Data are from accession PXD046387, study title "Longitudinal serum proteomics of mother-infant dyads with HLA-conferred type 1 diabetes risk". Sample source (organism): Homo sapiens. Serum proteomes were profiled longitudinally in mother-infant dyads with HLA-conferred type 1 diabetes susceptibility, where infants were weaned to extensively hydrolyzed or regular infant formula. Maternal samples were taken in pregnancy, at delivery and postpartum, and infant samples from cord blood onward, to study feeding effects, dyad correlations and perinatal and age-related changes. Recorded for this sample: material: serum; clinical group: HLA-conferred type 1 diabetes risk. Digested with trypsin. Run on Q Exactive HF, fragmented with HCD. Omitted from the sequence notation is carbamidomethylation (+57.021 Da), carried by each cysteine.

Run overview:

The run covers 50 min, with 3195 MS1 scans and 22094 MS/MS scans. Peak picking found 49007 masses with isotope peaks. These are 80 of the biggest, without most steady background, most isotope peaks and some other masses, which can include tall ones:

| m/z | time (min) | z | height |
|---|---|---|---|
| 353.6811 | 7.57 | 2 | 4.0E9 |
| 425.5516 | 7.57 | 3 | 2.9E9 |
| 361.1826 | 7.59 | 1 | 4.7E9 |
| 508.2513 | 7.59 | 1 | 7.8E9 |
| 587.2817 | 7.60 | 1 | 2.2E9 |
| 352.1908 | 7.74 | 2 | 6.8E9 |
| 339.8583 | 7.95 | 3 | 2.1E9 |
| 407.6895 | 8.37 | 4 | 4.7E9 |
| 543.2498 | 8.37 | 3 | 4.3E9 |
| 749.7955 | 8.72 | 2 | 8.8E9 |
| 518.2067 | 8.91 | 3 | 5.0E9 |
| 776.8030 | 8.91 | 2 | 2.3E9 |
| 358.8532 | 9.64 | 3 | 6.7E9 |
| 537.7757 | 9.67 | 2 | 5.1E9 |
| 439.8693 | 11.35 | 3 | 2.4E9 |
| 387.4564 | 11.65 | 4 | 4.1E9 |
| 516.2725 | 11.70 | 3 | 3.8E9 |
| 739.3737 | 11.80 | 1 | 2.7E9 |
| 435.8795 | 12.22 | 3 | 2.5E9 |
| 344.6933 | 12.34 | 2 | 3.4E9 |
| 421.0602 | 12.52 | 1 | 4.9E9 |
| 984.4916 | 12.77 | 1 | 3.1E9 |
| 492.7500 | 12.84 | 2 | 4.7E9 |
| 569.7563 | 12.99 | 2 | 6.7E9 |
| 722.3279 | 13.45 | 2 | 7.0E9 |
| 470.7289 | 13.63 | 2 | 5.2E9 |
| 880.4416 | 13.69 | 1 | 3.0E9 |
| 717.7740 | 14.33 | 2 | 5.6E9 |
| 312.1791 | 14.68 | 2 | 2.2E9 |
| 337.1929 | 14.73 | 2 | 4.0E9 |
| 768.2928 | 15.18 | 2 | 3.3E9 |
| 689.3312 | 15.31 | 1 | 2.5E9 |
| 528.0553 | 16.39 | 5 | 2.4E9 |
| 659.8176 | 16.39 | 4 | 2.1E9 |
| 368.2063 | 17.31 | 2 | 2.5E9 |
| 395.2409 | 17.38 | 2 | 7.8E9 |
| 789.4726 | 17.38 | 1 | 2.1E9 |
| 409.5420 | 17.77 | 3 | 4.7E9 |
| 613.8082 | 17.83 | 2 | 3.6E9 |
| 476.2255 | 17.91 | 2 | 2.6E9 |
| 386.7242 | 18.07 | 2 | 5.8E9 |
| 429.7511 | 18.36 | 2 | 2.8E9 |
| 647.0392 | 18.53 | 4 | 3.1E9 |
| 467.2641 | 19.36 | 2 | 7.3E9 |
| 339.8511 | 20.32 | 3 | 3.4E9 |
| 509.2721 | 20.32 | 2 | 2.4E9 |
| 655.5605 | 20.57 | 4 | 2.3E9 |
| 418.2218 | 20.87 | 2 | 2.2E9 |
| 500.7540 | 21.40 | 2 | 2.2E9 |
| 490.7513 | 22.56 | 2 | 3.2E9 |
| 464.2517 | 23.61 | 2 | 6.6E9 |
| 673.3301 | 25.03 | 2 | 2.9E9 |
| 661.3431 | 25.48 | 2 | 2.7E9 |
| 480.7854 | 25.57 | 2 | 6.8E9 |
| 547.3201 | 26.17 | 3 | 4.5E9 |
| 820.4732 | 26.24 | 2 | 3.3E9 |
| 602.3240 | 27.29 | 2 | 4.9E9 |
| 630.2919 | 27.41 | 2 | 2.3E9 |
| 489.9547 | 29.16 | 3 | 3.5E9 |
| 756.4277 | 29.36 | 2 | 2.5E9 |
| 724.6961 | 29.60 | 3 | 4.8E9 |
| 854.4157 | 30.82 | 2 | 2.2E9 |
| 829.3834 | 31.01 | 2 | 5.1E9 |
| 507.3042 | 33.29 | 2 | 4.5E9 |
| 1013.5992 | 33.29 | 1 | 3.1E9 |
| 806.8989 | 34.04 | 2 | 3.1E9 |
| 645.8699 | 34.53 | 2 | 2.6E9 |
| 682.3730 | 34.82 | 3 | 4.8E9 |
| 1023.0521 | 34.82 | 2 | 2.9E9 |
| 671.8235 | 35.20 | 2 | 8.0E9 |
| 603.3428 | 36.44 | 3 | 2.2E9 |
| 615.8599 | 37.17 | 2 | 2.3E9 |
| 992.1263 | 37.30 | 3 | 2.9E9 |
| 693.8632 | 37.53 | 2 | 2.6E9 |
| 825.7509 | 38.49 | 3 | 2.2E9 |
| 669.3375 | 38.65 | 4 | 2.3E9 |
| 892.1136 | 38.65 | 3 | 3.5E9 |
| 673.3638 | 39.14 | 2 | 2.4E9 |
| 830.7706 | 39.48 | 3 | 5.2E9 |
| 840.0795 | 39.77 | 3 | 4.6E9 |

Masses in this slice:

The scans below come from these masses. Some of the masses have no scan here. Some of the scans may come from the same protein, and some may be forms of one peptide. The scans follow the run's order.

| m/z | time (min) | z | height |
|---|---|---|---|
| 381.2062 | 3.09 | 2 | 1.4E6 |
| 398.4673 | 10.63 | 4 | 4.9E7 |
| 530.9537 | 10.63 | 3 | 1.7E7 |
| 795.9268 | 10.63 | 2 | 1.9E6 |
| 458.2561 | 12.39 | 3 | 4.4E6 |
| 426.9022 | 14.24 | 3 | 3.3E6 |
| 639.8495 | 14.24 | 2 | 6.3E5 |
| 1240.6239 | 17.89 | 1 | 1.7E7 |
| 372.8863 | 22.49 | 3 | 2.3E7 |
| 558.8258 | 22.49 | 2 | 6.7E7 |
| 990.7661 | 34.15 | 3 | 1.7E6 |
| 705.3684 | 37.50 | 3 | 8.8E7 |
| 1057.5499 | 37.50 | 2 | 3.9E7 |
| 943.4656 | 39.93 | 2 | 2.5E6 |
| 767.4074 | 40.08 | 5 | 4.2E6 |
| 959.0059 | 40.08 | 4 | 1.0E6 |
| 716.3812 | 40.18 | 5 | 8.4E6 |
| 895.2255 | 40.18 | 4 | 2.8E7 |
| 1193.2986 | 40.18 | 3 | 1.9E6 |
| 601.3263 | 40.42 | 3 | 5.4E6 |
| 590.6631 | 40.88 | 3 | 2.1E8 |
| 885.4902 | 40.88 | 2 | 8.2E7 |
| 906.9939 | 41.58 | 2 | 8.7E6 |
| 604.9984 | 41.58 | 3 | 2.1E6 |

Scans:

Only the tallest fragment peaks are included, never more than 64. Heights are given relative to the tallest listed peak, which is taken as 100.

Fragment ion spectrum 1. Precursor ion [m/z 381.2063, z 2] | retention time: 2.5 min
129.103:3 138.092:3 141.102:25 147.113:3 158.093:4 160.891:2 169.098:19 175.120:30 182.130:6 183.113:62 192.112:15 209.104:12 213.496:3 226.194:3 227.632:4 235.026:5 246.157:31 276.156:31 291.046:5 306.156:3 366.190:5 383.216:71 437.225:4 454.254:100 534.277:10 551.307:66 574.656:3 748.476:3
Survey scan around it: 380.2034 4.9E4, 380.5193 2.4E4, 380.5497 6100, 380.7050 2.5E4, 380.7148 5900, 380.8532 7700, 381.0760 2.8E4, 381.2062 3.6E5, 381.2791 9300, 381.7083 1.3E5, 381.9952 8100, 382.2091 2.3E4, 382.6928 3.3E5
Sequence: (-17.03)-QVPAHAR - 99%
Protein: Complement factor B (CFB, P00751)
Fragment annotation: y4 at 454.254, y3 at 383.216, y5 at 551.307, a2 at 183.113, y2 at 246.157, y5++ at 276.156, y1 at 175.120, int(PA-CO) at 141.102, int(PA) at 169.098, int(AH) at 209.104, y5-NH3 at 534.277, y3-NH3 at 366.190, y1-NH3 at 158.093, y4-NH3 at 437.225, y4++ at 227.632, int(PAH) at 306.156

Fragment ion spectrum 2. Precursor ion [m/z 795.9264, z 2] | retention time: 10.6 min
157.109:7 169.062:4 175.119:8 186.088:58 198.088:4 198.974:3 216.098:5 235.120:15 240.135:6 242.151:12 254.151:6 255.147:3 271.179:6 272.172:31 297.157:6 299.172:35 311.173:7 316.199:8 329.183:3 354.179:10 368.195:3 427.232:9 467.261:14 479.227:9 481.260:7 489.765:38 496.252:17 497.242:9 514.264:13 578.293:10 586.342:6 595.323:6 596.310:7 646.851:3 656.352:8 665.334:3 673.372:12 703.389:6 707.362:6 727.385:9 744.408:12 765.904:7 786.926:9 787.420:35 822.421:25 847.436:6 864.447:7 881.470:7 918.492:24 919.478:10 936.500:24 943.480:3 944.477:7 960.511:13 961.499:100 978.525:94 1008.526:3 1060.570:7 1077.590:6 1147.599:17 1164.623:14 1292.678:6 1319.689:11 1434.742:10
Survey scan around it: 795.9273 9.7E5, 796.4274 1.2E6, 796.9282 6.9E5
Sequence: ANLQSVPHASASRPR - 99%
Protein: Apolipoprotein L1 (APOL1, O14791)
Fragment annotation: y9-NH3 at 961.499, y9 at 978.525, b2 at 186.088, y9++ at 489.765, precursor-NH3++ at 787.420, b3 at 299.172, y2 at 272.172, b9 at 918.492, b5-H2O at 496.252, y11-NH3 at 1147.599, int(PH) at 235.120, y11 at 1164.623, b5 at 514.264, y9-H2O at 960.511, int(LQ) at 242.151, y7 at 744.408, y6 at 673.372, b13 at 1319.689, precursor-H2O++ at 786.926, b5-NH3 at 497.242, y7-NH3 at 727.385, b4 at 427.232, y6-NH3 at 656.352, y1 at 175.119, int(LQS-H2O) at 311.173, b6-NH3 at 596.310, y8 at 881.470, y9-NH3++ at 481.260, y8-NH3 at 864.447, y1-H2O at 157.109, y10-NH3 at 1060.570, y5 at 586.342, a3 at 271.179, b6-H2O at 595.323, y12 at 1292.678, b8 at 847.436, y10 at 1077.590, y13++ at 703.389, int(QS) at 216.098, int(QS-H2O) at 198.088, b2-NH3 at 169.062, y12++ at 646.851, int(LQS) at 329.183, y2-NH3 at 255.147

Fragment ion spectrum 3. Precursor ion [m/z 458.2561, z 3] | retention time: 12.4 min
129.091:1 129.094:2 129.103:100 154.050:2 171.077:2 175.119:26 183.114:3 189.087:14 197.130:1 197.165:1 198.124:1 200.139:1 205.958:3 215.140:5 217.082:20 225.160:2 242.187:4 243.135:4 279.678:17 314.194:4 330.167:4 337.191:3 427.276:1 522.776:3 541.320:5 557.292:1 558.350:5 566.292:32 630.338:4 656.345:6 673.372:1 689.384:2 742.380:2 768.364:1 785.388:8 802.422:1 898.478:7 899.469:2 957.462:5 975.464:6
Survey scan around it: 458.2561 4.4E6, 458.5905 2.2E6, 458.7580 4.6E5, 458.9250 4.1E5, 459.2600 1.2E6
Sequence: LKSELEDNIRR - 99%
Protein: Apolipoprotein L1 (APOL1, O14791)
Fragment annotation: y9++ at 566.292, y1 at 175.119, int(SE) at 217.082, y4++ at 279.678, int(SE-CO) at 189.087, y6-NH3 at 785.388, y7-NH3 at 898.478, y5-NH3 at 656.345, y4 at 558.350, int(EL-CO) at 215.140, y4-NH3 at 541.320, b2 at 242.187, y10++ at 630.338, int(EL) at 243.135, y2-NH3 at 314.194, int(SEL) at 330.167, y5++ at 337.191, y8++ at 522.776, b2-NH3 at 225.160, y5 at 673.372, y6 at 802.422, y9-H2O++ at 557.292, y3-NH3 at 427.276

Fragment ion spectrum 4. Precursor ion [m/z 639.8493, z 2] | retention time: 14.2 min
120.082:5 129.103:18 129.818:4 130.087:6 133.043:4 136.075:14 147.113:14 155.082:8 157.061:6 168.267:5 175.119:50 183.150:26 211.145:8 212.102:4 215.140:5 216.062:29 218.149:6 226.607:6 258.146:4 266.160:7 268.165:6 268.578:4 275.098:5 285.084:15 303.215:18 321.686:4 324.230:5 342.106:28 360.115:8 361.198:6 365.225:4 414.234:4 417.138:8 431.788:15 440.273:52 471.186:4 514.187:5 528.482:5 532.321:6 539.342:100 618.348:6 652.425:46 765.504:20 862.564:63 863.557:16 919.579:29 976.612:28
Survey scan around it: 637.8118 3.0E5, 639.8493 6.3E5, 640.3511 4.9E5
Sequence: (+43.01)-GDSGGPLIVHKR - 90%
Protein: Complement factor B (CFB, P00751)
Fragment annotation: y4 at 539.342, y7 at 862.564, y3 at 440.273, y1 at 175.119, y5 at 652.425, b2 at 216.062, y8 at 919.579, y9 at 976.612, b4-H2O at 342.106, int(PL-CO) at 183.150, y6 at 765.504, y2 at 303.215, b3-H2O at 285.084, y7++ at 431.788, int(PL) at 211.145, int(GP) at 155.082, b5 at 417.138, b4 at 360.115, int(HK) at 266.160, int(GPL) at 268.165, y10++ at 532.321, a3 at 275.098, b6 at 514.187, int(PLI) at 324.230, int(GGP) at 212.102

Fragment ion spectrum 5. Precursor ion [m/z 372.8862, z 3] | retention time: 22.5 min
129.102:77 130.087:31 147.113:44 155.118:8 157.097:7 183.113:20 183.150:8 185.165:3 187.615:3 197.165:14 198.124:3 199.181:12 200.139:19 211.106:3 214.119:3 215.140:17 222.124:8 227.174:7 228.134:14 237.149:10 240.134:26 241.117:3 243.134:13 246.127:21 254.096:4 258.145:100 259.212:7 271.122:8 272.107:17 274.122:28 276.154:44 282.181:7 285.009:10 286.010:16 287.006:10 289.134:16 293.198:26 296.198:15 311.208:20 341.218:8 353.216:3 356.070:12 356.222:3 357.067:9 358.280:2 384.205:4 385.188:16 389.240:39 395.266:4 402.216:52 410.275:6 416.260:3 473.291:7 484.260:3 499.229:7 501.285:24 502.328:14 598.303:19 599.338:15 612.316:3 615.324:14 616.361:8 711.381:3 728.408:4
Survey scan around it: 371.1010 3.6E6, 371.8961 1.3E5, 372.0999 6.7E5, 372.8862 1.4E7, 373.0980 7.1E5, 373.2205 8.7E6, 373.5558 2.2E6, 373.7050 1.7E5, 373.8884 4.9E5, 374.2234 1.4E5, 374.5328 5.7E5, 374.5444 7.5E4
Sequence: KCLVNLIEK - 99%
Protein: Complement factor B (CFB, P00751)
Fragment annotation: y2-H2O at 258.145, y1-H2O at 129.102, b3 at 402.216, y2 at 276.154, y1 at 147.113, y3 at 389.240, y1-NH3 at 130.087, int(CL) at 274.122, b4 at 501.285, int(CL-CO) at 246.127, int(NL-CO) at 200.139, b5-NH3 at 598.303, int(IE-CO) at 215.140, b2-NH3 at 272.107, b2 at 289.134, b3-NH3 at 385.188, y5-NH3 at 599.338, y4 at 502.328, b5 at 615.324, int(NL) at 228.134, int(IE) at 243.134, int(LI-CO) at 199.181, b2-H2O at 271.122, int(NLI) at 341.218, y5 at 616.361, int(LI) at 227.174, a4 at 473.291, b6 at 728.408, b3-H2O at 384.205, b4-NH3 at 484.260, int(VN) at 214.119, b6-NH3 at 711.381

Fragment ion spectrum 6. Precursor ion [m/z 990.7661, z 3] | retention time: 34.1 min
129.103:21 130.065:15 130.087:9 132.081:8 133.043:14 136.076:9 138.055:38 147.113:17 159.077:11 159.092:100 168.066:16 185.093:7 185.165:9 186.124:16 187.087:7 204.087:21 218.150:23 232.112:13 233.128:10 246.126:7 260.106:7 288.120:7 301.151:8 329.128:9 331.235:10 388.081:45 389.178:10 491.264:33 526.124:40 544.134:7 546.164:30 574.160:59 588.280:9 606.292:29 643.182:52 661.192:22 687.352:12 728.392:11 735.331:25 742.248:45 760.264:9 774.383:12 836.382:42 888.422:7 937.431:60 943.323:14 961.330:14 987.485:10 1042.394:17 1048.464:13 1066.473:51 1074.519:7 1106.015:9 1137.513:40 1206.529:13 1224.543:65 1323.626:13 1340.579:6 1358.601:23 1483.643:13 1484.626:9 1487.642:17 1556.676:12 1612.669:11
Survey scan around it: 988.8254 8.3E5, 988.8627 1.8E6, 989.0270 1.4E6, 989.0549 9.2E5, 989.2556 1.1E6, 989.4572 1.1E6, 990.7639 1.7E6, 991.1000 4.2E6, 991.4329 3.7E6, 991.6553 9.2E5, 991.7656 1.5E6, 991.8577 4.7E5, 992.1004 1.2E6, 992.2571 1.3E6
Sequence: none found

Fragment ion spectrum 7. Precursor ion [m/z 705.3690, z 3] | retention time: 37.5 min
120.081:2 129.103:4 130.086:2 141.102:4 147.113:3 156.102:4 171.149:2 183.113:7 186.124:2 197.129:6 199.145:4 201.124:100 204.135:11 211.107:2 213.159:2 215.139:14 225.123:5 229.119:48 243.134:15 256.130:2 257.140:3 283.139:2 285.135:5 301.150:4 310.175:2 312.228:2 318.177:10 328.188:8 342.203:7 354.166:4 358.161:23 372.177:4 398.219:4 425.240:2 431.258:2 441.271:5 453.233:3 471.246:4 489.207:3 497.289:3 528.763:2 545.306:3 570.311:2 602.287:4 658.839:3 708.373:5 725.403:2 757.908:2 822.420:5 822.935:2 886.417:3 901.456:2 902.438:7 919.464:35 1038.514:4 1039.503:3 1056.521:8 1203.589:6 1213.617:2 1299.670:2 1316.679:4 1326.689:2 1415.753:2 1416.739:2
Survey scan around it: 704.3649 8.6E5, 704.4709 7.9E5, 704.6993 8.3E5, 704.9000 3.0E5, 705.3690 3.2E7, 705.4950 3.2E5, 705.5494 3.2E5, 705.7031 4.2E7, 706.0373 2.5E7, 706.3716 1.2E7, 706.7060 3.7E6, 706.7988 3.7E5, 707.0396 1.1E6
Sequence: DLEIEVVLFHPNYNINGK - 99%
Protein: Complement factor B (CFB, P00751)
Fragment annotation: a2 at 201.124, b2 at 229.119, y8 at 919.464, b3 at 358.161, int(LE) at 243.134, int(LE-CO) at 215.139, y2 at 204.135, y3 at 318.177, y9 at 1056.521, int(EVV) at 328.188, int(IEV) at 342.203, y8-NH3 at 902.438, y10 at 1203.589, y6 at 708.373, int(FH) at 285.135, y7 at 822.420, int(LE-H2O) at 225.123, int(IEVV) at 441.271, int(LFH) at 398.219, y11 at 1316.679, b4 at 471.246, y3-NH3 at 301.150, int(EIE-H2O) at 354.166, y1-H2O at 129.103, int(EIE) at 372.177, int(VV) at 199.145, int(PNYN) at 489.207, y9-NH3 at 1039.503, y5 at 545.306, int(FH-CO) at 257.140, b4-H2O at 453.233, y1 at 147.113, y11++ at 658.839, int(VLFH) at 497.289, y12 at 1415.753, int(EVV-H2O) at 310.175, y4 at 431.258, b2-H2O at 211.107, int(VV-CO) at 171.149, y2-H2O at 186.124, int(VVL) at 312.228, y9++ at 528.763, int(VL) at 213.159, y13++ at 757.908, y1-NH3 at 130.086, y11-NH3 at 1299.670, imm F at 120.081

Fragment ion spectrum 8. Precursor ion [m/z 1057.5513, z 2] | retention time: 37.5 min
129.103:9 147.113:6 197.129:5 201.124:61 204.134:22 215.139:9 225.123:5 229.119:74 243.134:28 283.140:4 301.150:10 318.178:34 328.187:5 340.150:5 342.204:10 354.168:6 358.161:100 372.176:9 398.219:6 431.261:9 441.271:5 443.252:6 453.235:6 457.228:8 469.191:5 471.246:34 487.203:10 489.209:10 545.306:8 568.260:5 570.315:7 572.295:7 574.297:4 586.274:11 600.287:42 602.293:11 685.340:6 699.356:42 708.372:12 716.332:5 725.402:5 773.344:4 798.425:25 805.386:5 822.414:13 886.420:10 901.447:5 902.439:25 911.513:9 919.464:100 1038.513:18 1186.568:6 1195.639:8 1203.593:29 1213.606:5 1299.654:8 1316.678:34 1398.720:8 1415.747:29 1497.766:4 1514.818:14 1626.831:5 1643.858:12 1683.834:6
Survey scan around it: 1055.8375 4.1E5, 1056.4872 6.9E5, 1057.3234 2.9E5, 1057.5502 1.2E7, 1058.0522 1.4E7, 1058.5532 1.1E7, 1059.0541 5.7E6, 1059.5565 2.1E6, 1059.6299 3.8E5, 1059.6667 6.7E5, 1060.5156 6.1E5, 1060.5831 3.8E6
Same neutral mass as scan 7, in a different charge state and at about the same time. Shared peaks include that scan's y4, y5, y6, y7, y8, y10, y11 and y12.
Sequence: DLEIEVVLFHPNYNINGK - 99%
Protein: Complement factor B (CFB, P00751)
Fragment annotation: b3 at 358.161, y8 at 919.464, b2 at 229.119, a2 at 201.124, b6 at 699.356, b5 at 600.287, y11 at 1316.678, b4 at 471.246, y3 at 318.178, y10 at 1203.593, y12 at 1415.747, int(LE) at 243.134, b7 at 798.425, y8-NH3 at 902.439, y2 at 204.134, y13 at 1514.818, y7 at 822.414, y6 at 708.372, y14 at 1643.858, y10++ at 602.293, int(IEV) at 342.204, y3-NH3 at 301.150, int(PNYN) at 489.209, y1-H2O at 129.103, int(EIE) at 372.176, y4 at 431.261, int(LE-CO) at 215.139, b8 at 911.513, y5 at 545.306, y11-NH3 at 1299.654, b10 at 1195.639, y12-NH3 at 1398.720, a5 at 572.295, y10-NH3 at 1186.568, b4-H2O at 453.235, a4 at 443.252, int(EIE-H2O) at 354.168, y1 at 147.113, b14 at 1683.834, int(LFH) at 398.219, int(PNYNIN) at 716.332, int(LE-H2O) at 225.123, int(EVV) at 328.187, b3-H2O at 340.150, int(IEVV) at 441.271, y14-NH3 at 1626.831, y7-NH3 at 805.386

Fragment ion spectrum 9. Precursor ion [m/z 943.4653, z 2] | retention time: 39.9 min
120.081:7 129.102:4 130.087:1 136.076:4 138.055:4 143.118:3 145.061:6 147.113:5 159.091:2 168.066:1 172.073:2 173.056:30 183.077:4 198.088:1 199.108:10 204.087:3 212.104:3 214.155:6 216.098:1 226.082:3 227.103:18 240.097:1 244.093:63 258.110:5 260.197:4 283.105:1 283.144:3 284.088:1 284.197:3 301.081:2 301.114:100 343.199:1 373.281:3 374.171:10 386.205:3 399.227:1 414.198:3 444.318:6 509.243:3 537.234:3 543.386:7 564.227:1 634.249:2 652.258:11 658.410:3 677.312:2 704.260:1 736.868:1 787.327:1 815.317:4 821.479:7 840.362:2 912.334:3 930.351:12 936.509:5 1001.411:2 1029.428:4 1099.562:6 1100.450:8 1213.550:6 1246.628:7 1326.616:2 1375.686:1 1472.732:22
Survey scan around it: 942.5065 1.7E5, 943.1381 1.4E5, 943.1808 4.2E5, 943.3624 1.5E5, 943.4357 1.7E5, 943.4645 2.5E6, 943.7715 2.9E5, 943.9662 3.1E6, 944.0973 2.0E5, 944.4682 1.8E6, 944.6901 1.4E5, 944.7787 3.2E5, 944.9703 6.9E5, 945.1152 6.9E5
Sequence: (+43.01)-EAGIPEFYDYDVALIK - 90%
Protein: Complement factor B (CFB, P00751)
Fragment annotation: b3 at 301.114, b2 at 244.093, b1 at 173.056, y12 at 1472.732, int(PE) at 227.103, int(PEFYD) at 652.258, int(PEF) at 374.171, int(PE-CO) at 199.108, y10 at 1246.628, y7 at 821.479, y5 at 543.386, imm F at 120.081, y4 at 444.318, y9 at 1099.562, a1 at 145.061, y8 at 936.509, y1 at 147.113, y2 at 260.197, imm Y at 136.076, y1-H2O at 129.102, b2-H2O at 226.082, int(PEFY) at 537.234, y3 at 373.281, int(VAL) at 284.197, b4 at 414.198, y6 at 658.410, a4 at 386.205, a2 at 216.098, y11 at 1375.686, b3-H2O at 283.105, y12++ at 736.868, y1-NH3 at 130.087

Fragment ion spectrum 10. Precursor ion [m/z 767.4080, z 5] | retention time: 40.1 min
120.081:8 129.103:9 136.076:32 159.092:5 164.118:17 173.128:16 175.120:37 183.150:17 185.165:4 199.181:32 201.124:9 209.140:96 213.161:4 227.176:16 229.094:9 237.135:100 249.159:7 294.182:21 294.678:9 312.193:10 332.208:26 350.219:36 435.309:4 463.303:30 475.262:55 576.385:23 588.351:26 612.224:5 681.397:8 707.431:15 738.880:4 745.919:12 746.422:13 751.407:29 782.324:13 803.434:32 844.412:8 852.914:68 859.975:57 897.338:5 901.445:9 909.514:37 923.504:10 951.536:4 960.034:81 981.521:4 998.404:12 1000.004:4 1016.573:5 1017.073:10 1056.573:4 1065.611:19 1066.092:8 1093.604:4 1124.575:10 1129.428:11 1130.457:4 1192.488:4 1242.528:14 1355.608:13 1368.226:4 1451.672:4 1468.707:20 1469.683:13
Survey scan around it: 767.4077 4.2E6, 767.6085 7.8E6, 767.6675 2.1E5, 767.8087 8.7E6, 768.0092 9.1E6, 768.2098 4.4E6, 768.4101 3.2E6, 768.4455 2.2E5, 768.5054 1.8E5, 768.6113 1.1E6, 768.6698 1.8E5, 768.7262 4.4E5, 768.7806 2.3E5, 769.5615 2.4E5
Sequence: HVIILMTDGLHNMGGDPITVIDEIRDLLYIGKDR - 99%
Protein: Complement factor B (CFB, P00751)
Fragment annotation: b2 at 237.135, a2 at 209.140, y16++ at 960.034, b16++ at 852.914, y14++ at 859.975, y4 at 475.262, y1 at 175.120, y15++ at 909.514, b3 at 350.219, imm Y at 136.076, y13++ at 803.434, int(II-CO) at 199.181, b4 at 463.303, y6 at 751.407, b3-H2O at 332.208, y5 at 588.351, b5 at 576.385, int(PIT-H2O) at 294.182, a10 at 1065.611, int(II) at 227.176, int(TV-CO) at 173.128, b6 at 707.431, y12++ M+1 at 746.422, y12++ at 745.919, int(PIT) at 312.193, b8 at 923.504, y17++ M+1 at 1017.073, b17++ at 901.445, int(TV) at 201.124, y5++ at 294.678, y11++ at 681.397, b16-NH3++ at 844.412, y17++ at 1016.573, y4+++ at 159.092, b10 at 1093.604, a4 at 435.309, int(VI) at 213.161, int(VI-CO) at 185.165, b19-NH3++ at 1000.004

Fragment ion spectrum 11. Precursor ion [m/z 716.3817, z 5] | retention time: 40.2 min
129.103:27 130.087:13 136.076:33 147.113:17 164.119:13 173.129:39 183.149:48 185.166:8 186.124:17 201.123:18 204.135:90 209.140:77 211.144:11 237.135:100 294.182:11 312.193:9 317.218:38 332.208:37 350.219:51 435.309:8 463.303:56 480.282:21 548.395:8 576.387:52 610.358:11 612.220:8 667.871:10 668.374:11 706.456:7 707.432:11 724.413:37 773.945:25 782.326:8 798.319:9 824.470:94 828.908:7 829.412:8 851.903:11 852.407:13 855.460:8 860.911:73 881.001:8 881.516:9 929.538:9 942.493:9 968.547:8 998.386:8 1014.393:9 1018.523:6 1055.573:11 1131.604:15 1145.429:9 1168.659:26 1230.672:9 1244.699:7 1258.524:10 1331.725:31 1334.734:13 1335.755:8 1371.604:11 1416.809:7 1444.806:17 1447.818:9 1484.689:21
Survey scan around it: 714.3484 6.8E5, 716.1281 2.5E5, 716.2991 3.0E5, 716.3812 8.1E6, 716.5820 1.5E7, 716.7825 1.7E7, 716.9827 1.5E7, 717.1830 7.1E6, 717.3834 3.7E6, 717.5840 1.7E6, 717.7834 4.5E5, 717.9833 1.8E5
Compared with scan 10, the neutral mass is about 255.13 Da lighter. The peaks in common include that scan's b2, b3, b4, b5 and b6.
Sequence: HVIILMTDGLHNM(+15.99)GGDPITVIDEIRDLLYIGK - 95%
Protein: Complement factor B (CFB, P00751)
Fragment annotation: b2 at 237.135, y14++ at 824.470, y2 at 204.135, a2 at 209.140, b16++ at 860.911, b4 at 463.303, b5 at 576.387, b3 at 350.219, int(PI-CO) at 183.149, int(TV-CO) at 173.129, y3 at 317.218, b3-H2O at 332.208, y12++ at 724.413, imm Y at 136.076, y1-H2O at 129.103, y13++ at 773.945, y4 at 480.282, int(TV) at 201.123, y1 at 147.113, y2-H2O at 186.124, b16-NH3++ at 852.407, y1-NH3 at 130.087, y11 at 1334.734, int(PIT-H2O) at 294.182, b6 at 707.432, y11++ M+1 at 668.374, int(PI) at 211.144, b16-H2O++ at 851.903, y10++ at 610.358, y11++ at 667.871, b11 at 1230.672, int(PIT) at 312.193, y12 at 1447.818, y16++ at 929.538, a4 at 435.309, a5 at 548.395, y6 at 706.456

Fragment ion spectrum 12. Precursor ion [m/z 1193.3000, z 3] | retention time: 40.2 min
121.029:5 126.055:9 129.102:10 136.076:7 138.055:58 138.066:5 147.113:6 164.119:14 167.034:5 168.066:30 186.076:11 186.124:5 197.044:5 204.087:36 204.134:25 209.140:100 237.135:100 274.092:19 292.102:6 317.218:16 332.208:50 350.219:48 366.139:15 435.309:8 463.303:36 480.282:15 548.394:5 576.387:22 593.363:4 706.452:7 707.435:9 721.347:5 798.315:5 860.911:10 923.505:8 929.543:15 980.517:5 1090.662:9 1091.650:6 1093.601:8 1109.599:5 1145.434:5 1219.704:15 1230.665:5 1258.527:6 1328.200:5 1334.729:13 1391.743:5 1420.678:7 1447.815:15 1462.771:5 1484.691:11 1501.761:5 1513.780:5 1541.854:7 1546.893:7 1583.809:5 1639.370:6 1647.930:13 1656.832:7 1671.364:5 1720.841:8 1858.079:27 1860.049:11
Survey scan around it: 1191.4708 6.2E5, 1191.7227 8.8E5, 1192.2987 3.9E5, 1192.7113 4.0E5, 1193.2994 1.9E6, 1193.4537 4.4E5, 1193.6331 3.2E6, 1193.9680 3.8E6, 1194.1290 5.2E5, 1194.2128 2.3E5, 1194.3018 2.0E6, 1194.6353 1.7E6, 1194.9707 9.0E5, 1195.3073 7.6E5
The same neutral mass as scan 11, at another charge and at about the same time. The peaks in common include that scan's y1, y2, y3, y4, y6, y11, y12 and y16++.
Sequence: HVIILMTDGLHNM(+15.99)GGDPITVIDEIRDLLYIGK - 99%
Protein: Complement factor B (CFB, P00751)
Fragment annotation: b2 at 237.135, a2 at 209.140, b3-H2O at 332.208, b3 at 350.219, b4 at 463.303, y16 at 1858.079, y2 at 204.134, b5 at 576.387, y3 at 317.218, y16++ at 929.543, y10 at 1219.704, y4 at 480.282, y12 at 1447.815, y11 at 1334.729, y14 at 1647.930, b16++ at 860.911, y1-H2O at 129.102, b6 at 707.435, y9 at 1090.662, b8 at 923.505, a4 at 435.309, b10 at 1093.601, imm Y at 136.076, y6 at 706.452, y13 at 1546.893, y30-CH4SO++ at 1639.370, y1 at 147.113, b9 at 980.517, a5 at 548.394, y30++ at 1671.364, b11 at 1230.665, y24++ at 1328.200, y27++ at 1501.761, y2-H2O at 186.124, y5 at 593.363

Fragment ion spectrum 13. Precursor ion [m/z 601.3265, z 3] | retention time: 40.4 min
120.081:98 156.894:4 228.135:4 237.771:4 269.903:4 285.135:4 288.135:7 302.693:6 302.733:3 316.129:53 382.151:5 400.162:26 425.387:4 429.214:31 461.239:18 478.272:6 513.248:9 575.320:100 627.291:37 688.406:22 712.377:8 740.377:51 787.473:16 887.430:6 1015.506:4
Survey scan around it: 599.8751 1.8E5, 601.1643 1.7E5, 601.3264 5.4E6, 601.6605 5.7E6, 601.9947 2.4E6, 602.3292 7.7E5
Sequence: DFHINLFQVLPW(+31.99)LK - 85%
Protein: Complement factor B (CFB, P00751)
Fragment annotation: y4 at 575.320, imm F at 120.081, int(PW(+31.99)) at 316.129, b6 at 740.377, b5 at 627.291, int(LPW(+31.99)) at 429.214, b3 at 400.162, y5 at 688.406, y3-NH3 at 461.239, y6 at 787.473, b4 at 513.248, a6 at 712.377, int(PW(+31.99)-CO) at 288.135, y3 at 478.272, b3-H2O at 382.151, b8 at 1015.506, int(FH) at 285.135, int(IN) at 228.135

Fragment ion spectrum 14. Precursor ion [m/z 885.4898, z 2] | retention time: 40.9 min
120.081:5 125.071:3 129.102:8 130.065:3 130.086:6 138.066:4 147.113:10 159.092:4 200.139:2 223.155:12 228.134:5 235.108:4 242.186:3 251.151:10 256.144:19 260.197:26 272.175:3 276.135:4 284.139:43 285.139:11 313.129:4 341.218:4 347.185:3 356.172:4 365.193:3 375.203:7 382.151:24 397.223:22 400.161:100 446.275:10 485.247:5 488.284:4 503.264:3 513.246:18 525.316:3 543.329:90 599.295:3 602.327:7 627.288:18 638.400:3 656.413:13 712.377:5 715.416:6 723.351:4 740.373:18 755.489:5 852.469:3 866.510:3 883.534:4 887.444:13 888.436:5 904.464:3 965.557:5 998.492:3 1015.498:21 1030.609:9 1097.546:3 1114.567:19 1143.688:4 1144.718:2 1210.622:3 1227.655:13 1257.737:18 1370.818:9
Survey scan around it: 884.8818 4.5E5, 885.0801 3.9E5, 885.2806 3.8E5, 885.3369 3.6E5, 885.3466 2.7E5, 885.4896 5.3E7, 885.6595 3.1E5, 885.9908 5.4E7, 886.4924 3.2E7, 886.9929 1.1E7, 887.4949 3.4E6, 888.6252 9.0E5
Against scan 13, the neutral mass is about 31.99 Da lighter. Recurring here: that scan's b3, b4, b5, b6 and b8. Shifted by that mass: that scan's y3 to 446.275, y4 to 543.329, y5 to 656.413.
Sequence: DFHINLFQVLPWLK - 99%
Protein: Complement factor B (CFB, P00751)
Fragment annotation: b3 at 400.161, y4 at 543.329, int(PW) at 284.139, y2 at 260.197, b3-H2O at 382.151, int(LPW) at 397.223, b8 at 1015.498, int(PW-CO) at 256.144, b9 at 1114.567, b6 at 740.373, b4 at 513.246, y10 at 1257.737, b5 at 627.288, b7 at 887.444, y5 at 656.413, b10 at 1227.655, int(HI-CO) at 223.155, y1 at 147.113, y3 at 446.275, int(HI) at 251.151, y11 at 1370.818, y8 at 1030.609, y1-H2O at 129.102, int(NLF) at 375.203, y1-NH3 at 130.086, int(IN) at 228.134, imm F at 120.081, a4 at 485.247, a6 at 712.377, int(INL) at 341.218, int(FQ) at 276.135, b6-NH3 at 723.351, imm W at 159.092, y9 at 1143.688, a2 at 235.108, int(INLF) at 488.284, y7 at 883.534, y2-H2O at 242.186, b10-NH3 at 1210.622, a5 at 599.295, b9-NH3 at 1097.546, int(NLFQ) at 503.264, y7-NH3 at 866.510, int(HIN) at 365.193, y4-H2O at 525.316, int(IN-CO) at 200.139

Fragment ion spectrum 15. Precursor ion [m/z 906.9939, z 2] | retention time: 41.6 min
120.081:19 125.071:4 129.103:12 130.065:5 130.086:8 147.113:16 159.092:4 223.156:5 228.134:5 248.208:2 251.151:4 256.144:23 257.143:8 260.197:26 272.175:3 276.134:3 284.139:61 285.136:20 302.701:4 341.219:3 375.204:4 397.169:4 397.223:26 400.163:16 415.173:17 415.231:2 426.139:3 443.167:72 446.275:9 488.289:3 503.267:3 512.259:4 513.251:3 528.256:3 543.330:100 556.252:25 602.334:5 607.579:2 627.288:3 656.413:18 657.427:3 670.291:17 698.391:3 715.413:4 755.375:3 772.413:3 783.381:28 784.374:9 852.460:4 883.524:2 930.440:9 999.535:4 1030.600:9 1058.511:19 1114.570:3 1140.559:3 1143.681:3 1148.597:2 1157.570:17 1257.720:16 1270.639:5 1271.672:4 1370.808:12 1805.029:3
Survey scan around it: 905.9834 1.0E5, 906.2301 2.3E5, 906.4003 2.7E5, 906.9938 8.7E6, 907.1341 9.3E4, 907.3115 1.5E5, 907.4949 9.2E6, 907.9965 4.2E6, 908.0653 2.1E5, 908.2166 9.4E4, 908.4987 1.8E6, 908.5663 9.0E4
Relative to scan 14, the neutral mass is about 43.01 Da heavier. The peaks in common include scan 14's y3, y4, y5, y7, y8, y9, y10 and y11. Shifted by that mass: scan 14's b3 to 443.167, b4 to 556.252, b5 to 670.291, b6 to 783.381, b7 to 930.440.
Sequence: (+43.01)-DFHINLFQVLPWLK - 85%
Protein: Complement factor B (CFB, P00751)
Fragment annotation: y4 at 543.330, b3 at 443.167, int(PW) at 284.139, b6 at 783.381, int(LPW) at 397.223, y2 at 260.197, b4 at 556.252, int(PW-CO) at 256.144, int(FH) at 285.136, imm F at 120.081, b8 at 1058.511, y5 at 656.413, b5 at 670.291, a3 at 415.173, b9 at 1157.570, y10 at 1257.720, y1 at 147.113, y11 at 1370.808, y1-H2O at 129.103, b7 at 930.440, y3 at 446.275, y8 at 1030.600, y1-NH3 at 130.086, int(IN) at 228.134, b10 at 1270.639, int(HI-CO) at 223.156, int(NLF) at 375.204, int(FHIN) at 512.259, int(HI) at 251.151, imm W at 159.092, int(INLF) at 488.289, int(INL) at 341.219, int(FQ) at 276.134, y9 at 1143.681, b9-NH3 at 1140.559, a4 at 528.256, y7 at 883.524

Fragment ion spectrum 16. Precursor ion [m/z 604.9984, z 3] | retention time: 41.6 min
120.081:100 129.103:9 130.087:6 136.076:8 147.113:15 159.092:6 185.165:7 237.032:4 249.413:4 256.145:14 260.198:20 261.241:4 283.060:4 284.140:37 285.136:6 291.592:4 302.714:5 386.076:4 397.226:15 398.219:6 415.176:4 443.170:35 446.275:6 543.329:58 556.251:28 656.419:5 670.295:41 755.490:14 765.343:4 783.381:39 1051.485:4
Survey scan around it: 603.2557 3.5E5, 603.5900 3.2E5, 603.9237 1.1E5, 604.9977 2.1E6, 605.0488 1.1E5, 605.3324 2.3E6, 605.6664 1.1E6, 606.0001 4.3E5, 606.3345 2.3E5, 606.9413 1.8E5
The same neutral mass as scan 15, in a different charge state and at about the same time. Recurring here: scan 15's b4, b5, b6, y1, y2, y3, y4 and y5.
Sequence: (+43.01)-DFHINLFQVLPWLK - 85%
Protein: Complement factor B (CFB, P00751)
Fragment annotation: imm F at 120.081, y4 at 543.329, b5 at 670.295, b6 at 783.381, int(PW) at 284.140, b3 at 443.170, b4 at 556.251, y2 at 260.198, y1 at 147.113, int(LPW) at 397.226, int(PW-CO) at 256.145, y6 at 755.490, y1-H2O at 129.103, int(FHI) at 398.219, int(FH) at 285.136, imm W at 159.092, y3 at 446.275, y1-NH3 at 130.087, y5 at 656.419, a3 at 415.176

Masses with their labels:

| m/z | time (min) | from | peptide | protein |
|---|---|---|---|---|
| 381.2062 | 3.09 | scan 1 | (-17.03)-QVPAHAR | CFB |
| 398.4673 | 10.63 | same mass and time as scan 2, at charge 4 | ANLQSVPHASASRPR | APOL1 |
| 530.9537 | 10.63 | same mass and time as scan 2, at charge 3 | ANLQSVPHASASRPR | APOL1 |
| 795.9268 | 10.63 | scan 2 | ANLQSVPHASASRPR | APOL1 |
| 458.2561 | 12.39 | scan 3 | LKSELEDNIRR | APOL1 |
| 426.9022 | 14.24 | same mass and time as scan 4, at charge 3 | (+43.01)-GDSGGPLIVHKR | CFB |
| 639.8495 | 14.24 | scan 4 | (+43.01)-GDSGGPLIVHKR | CFB |
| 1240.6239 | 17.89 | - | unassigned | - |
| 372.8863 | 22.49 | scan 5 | KCLVNLIEK | CFB |
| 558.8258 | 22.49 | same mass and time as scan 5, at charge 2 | KCLVNLIEK | CFB |
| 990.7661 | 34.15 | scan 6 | unassigned | - |
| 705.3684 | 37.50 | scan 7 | DLEIEVVLFHPNYNINGK | CFB |
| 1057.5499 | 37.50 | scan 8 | DLEIEVVLFHPNYNINGK | CFB |
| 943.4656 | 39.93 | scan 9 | (+43.01)-EAGIPEFYDYDVALIK | CFB |
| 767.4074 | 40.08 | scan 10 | HVIILMTDGLHNMGGDPITVIDEIRDLLYIGKDR | CFB |
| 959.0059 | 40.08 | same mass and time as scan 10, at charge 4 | HVIILMTDGLHNMGGDPITVIDEIRDLLYIGKDR | CFB |
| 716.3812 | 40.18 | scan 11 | HVIILMTDGLHNM(+15.99)GGDPITVIDEIRDLLYIGK | CFB |
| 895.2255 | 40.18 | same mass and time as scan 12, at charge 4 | HVIILMTDGLHNM(+15.99)GGDPITVIDEIRDLLYIGK | CFB |
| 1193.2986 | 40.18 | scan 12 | HVIILMTDGLHNM(+15.99)GGDPITVIDEIRDLLYIGK | CFB |
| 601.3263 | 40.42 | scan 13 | DFHINLFQVLPW(+31.99)LK | CFB |
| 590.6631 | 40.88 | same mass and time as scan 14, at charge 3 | DFHINLFQVLPWLK | CFB |
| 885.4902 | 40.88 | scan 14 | DFHINLFQVLPWLK | CFB |
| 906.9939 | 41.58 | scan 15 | (+43.01)-DFHINLFQVLPWLK | CFB |
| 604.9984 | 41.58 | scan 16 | (+43.01)-DFHINLFQVLPWLK | CFB |

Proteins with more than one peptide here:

- Scans 1, 4, 5, 7, 8, 9, 10, 11, 12, 13, 14, 15 and 16: 8 peptides of Complement factor B (CFB, P00751). These scans cover residues 291-299, 382-415, 547-564, 566-581, 697-708 and 733-753 of its 764 residues.
- Scans 2 and 3: 2 peptides of Apolipoprotein L1 (APOL1, O14791). These scans cover residues 147-157 and 291-305 of its 398 residues.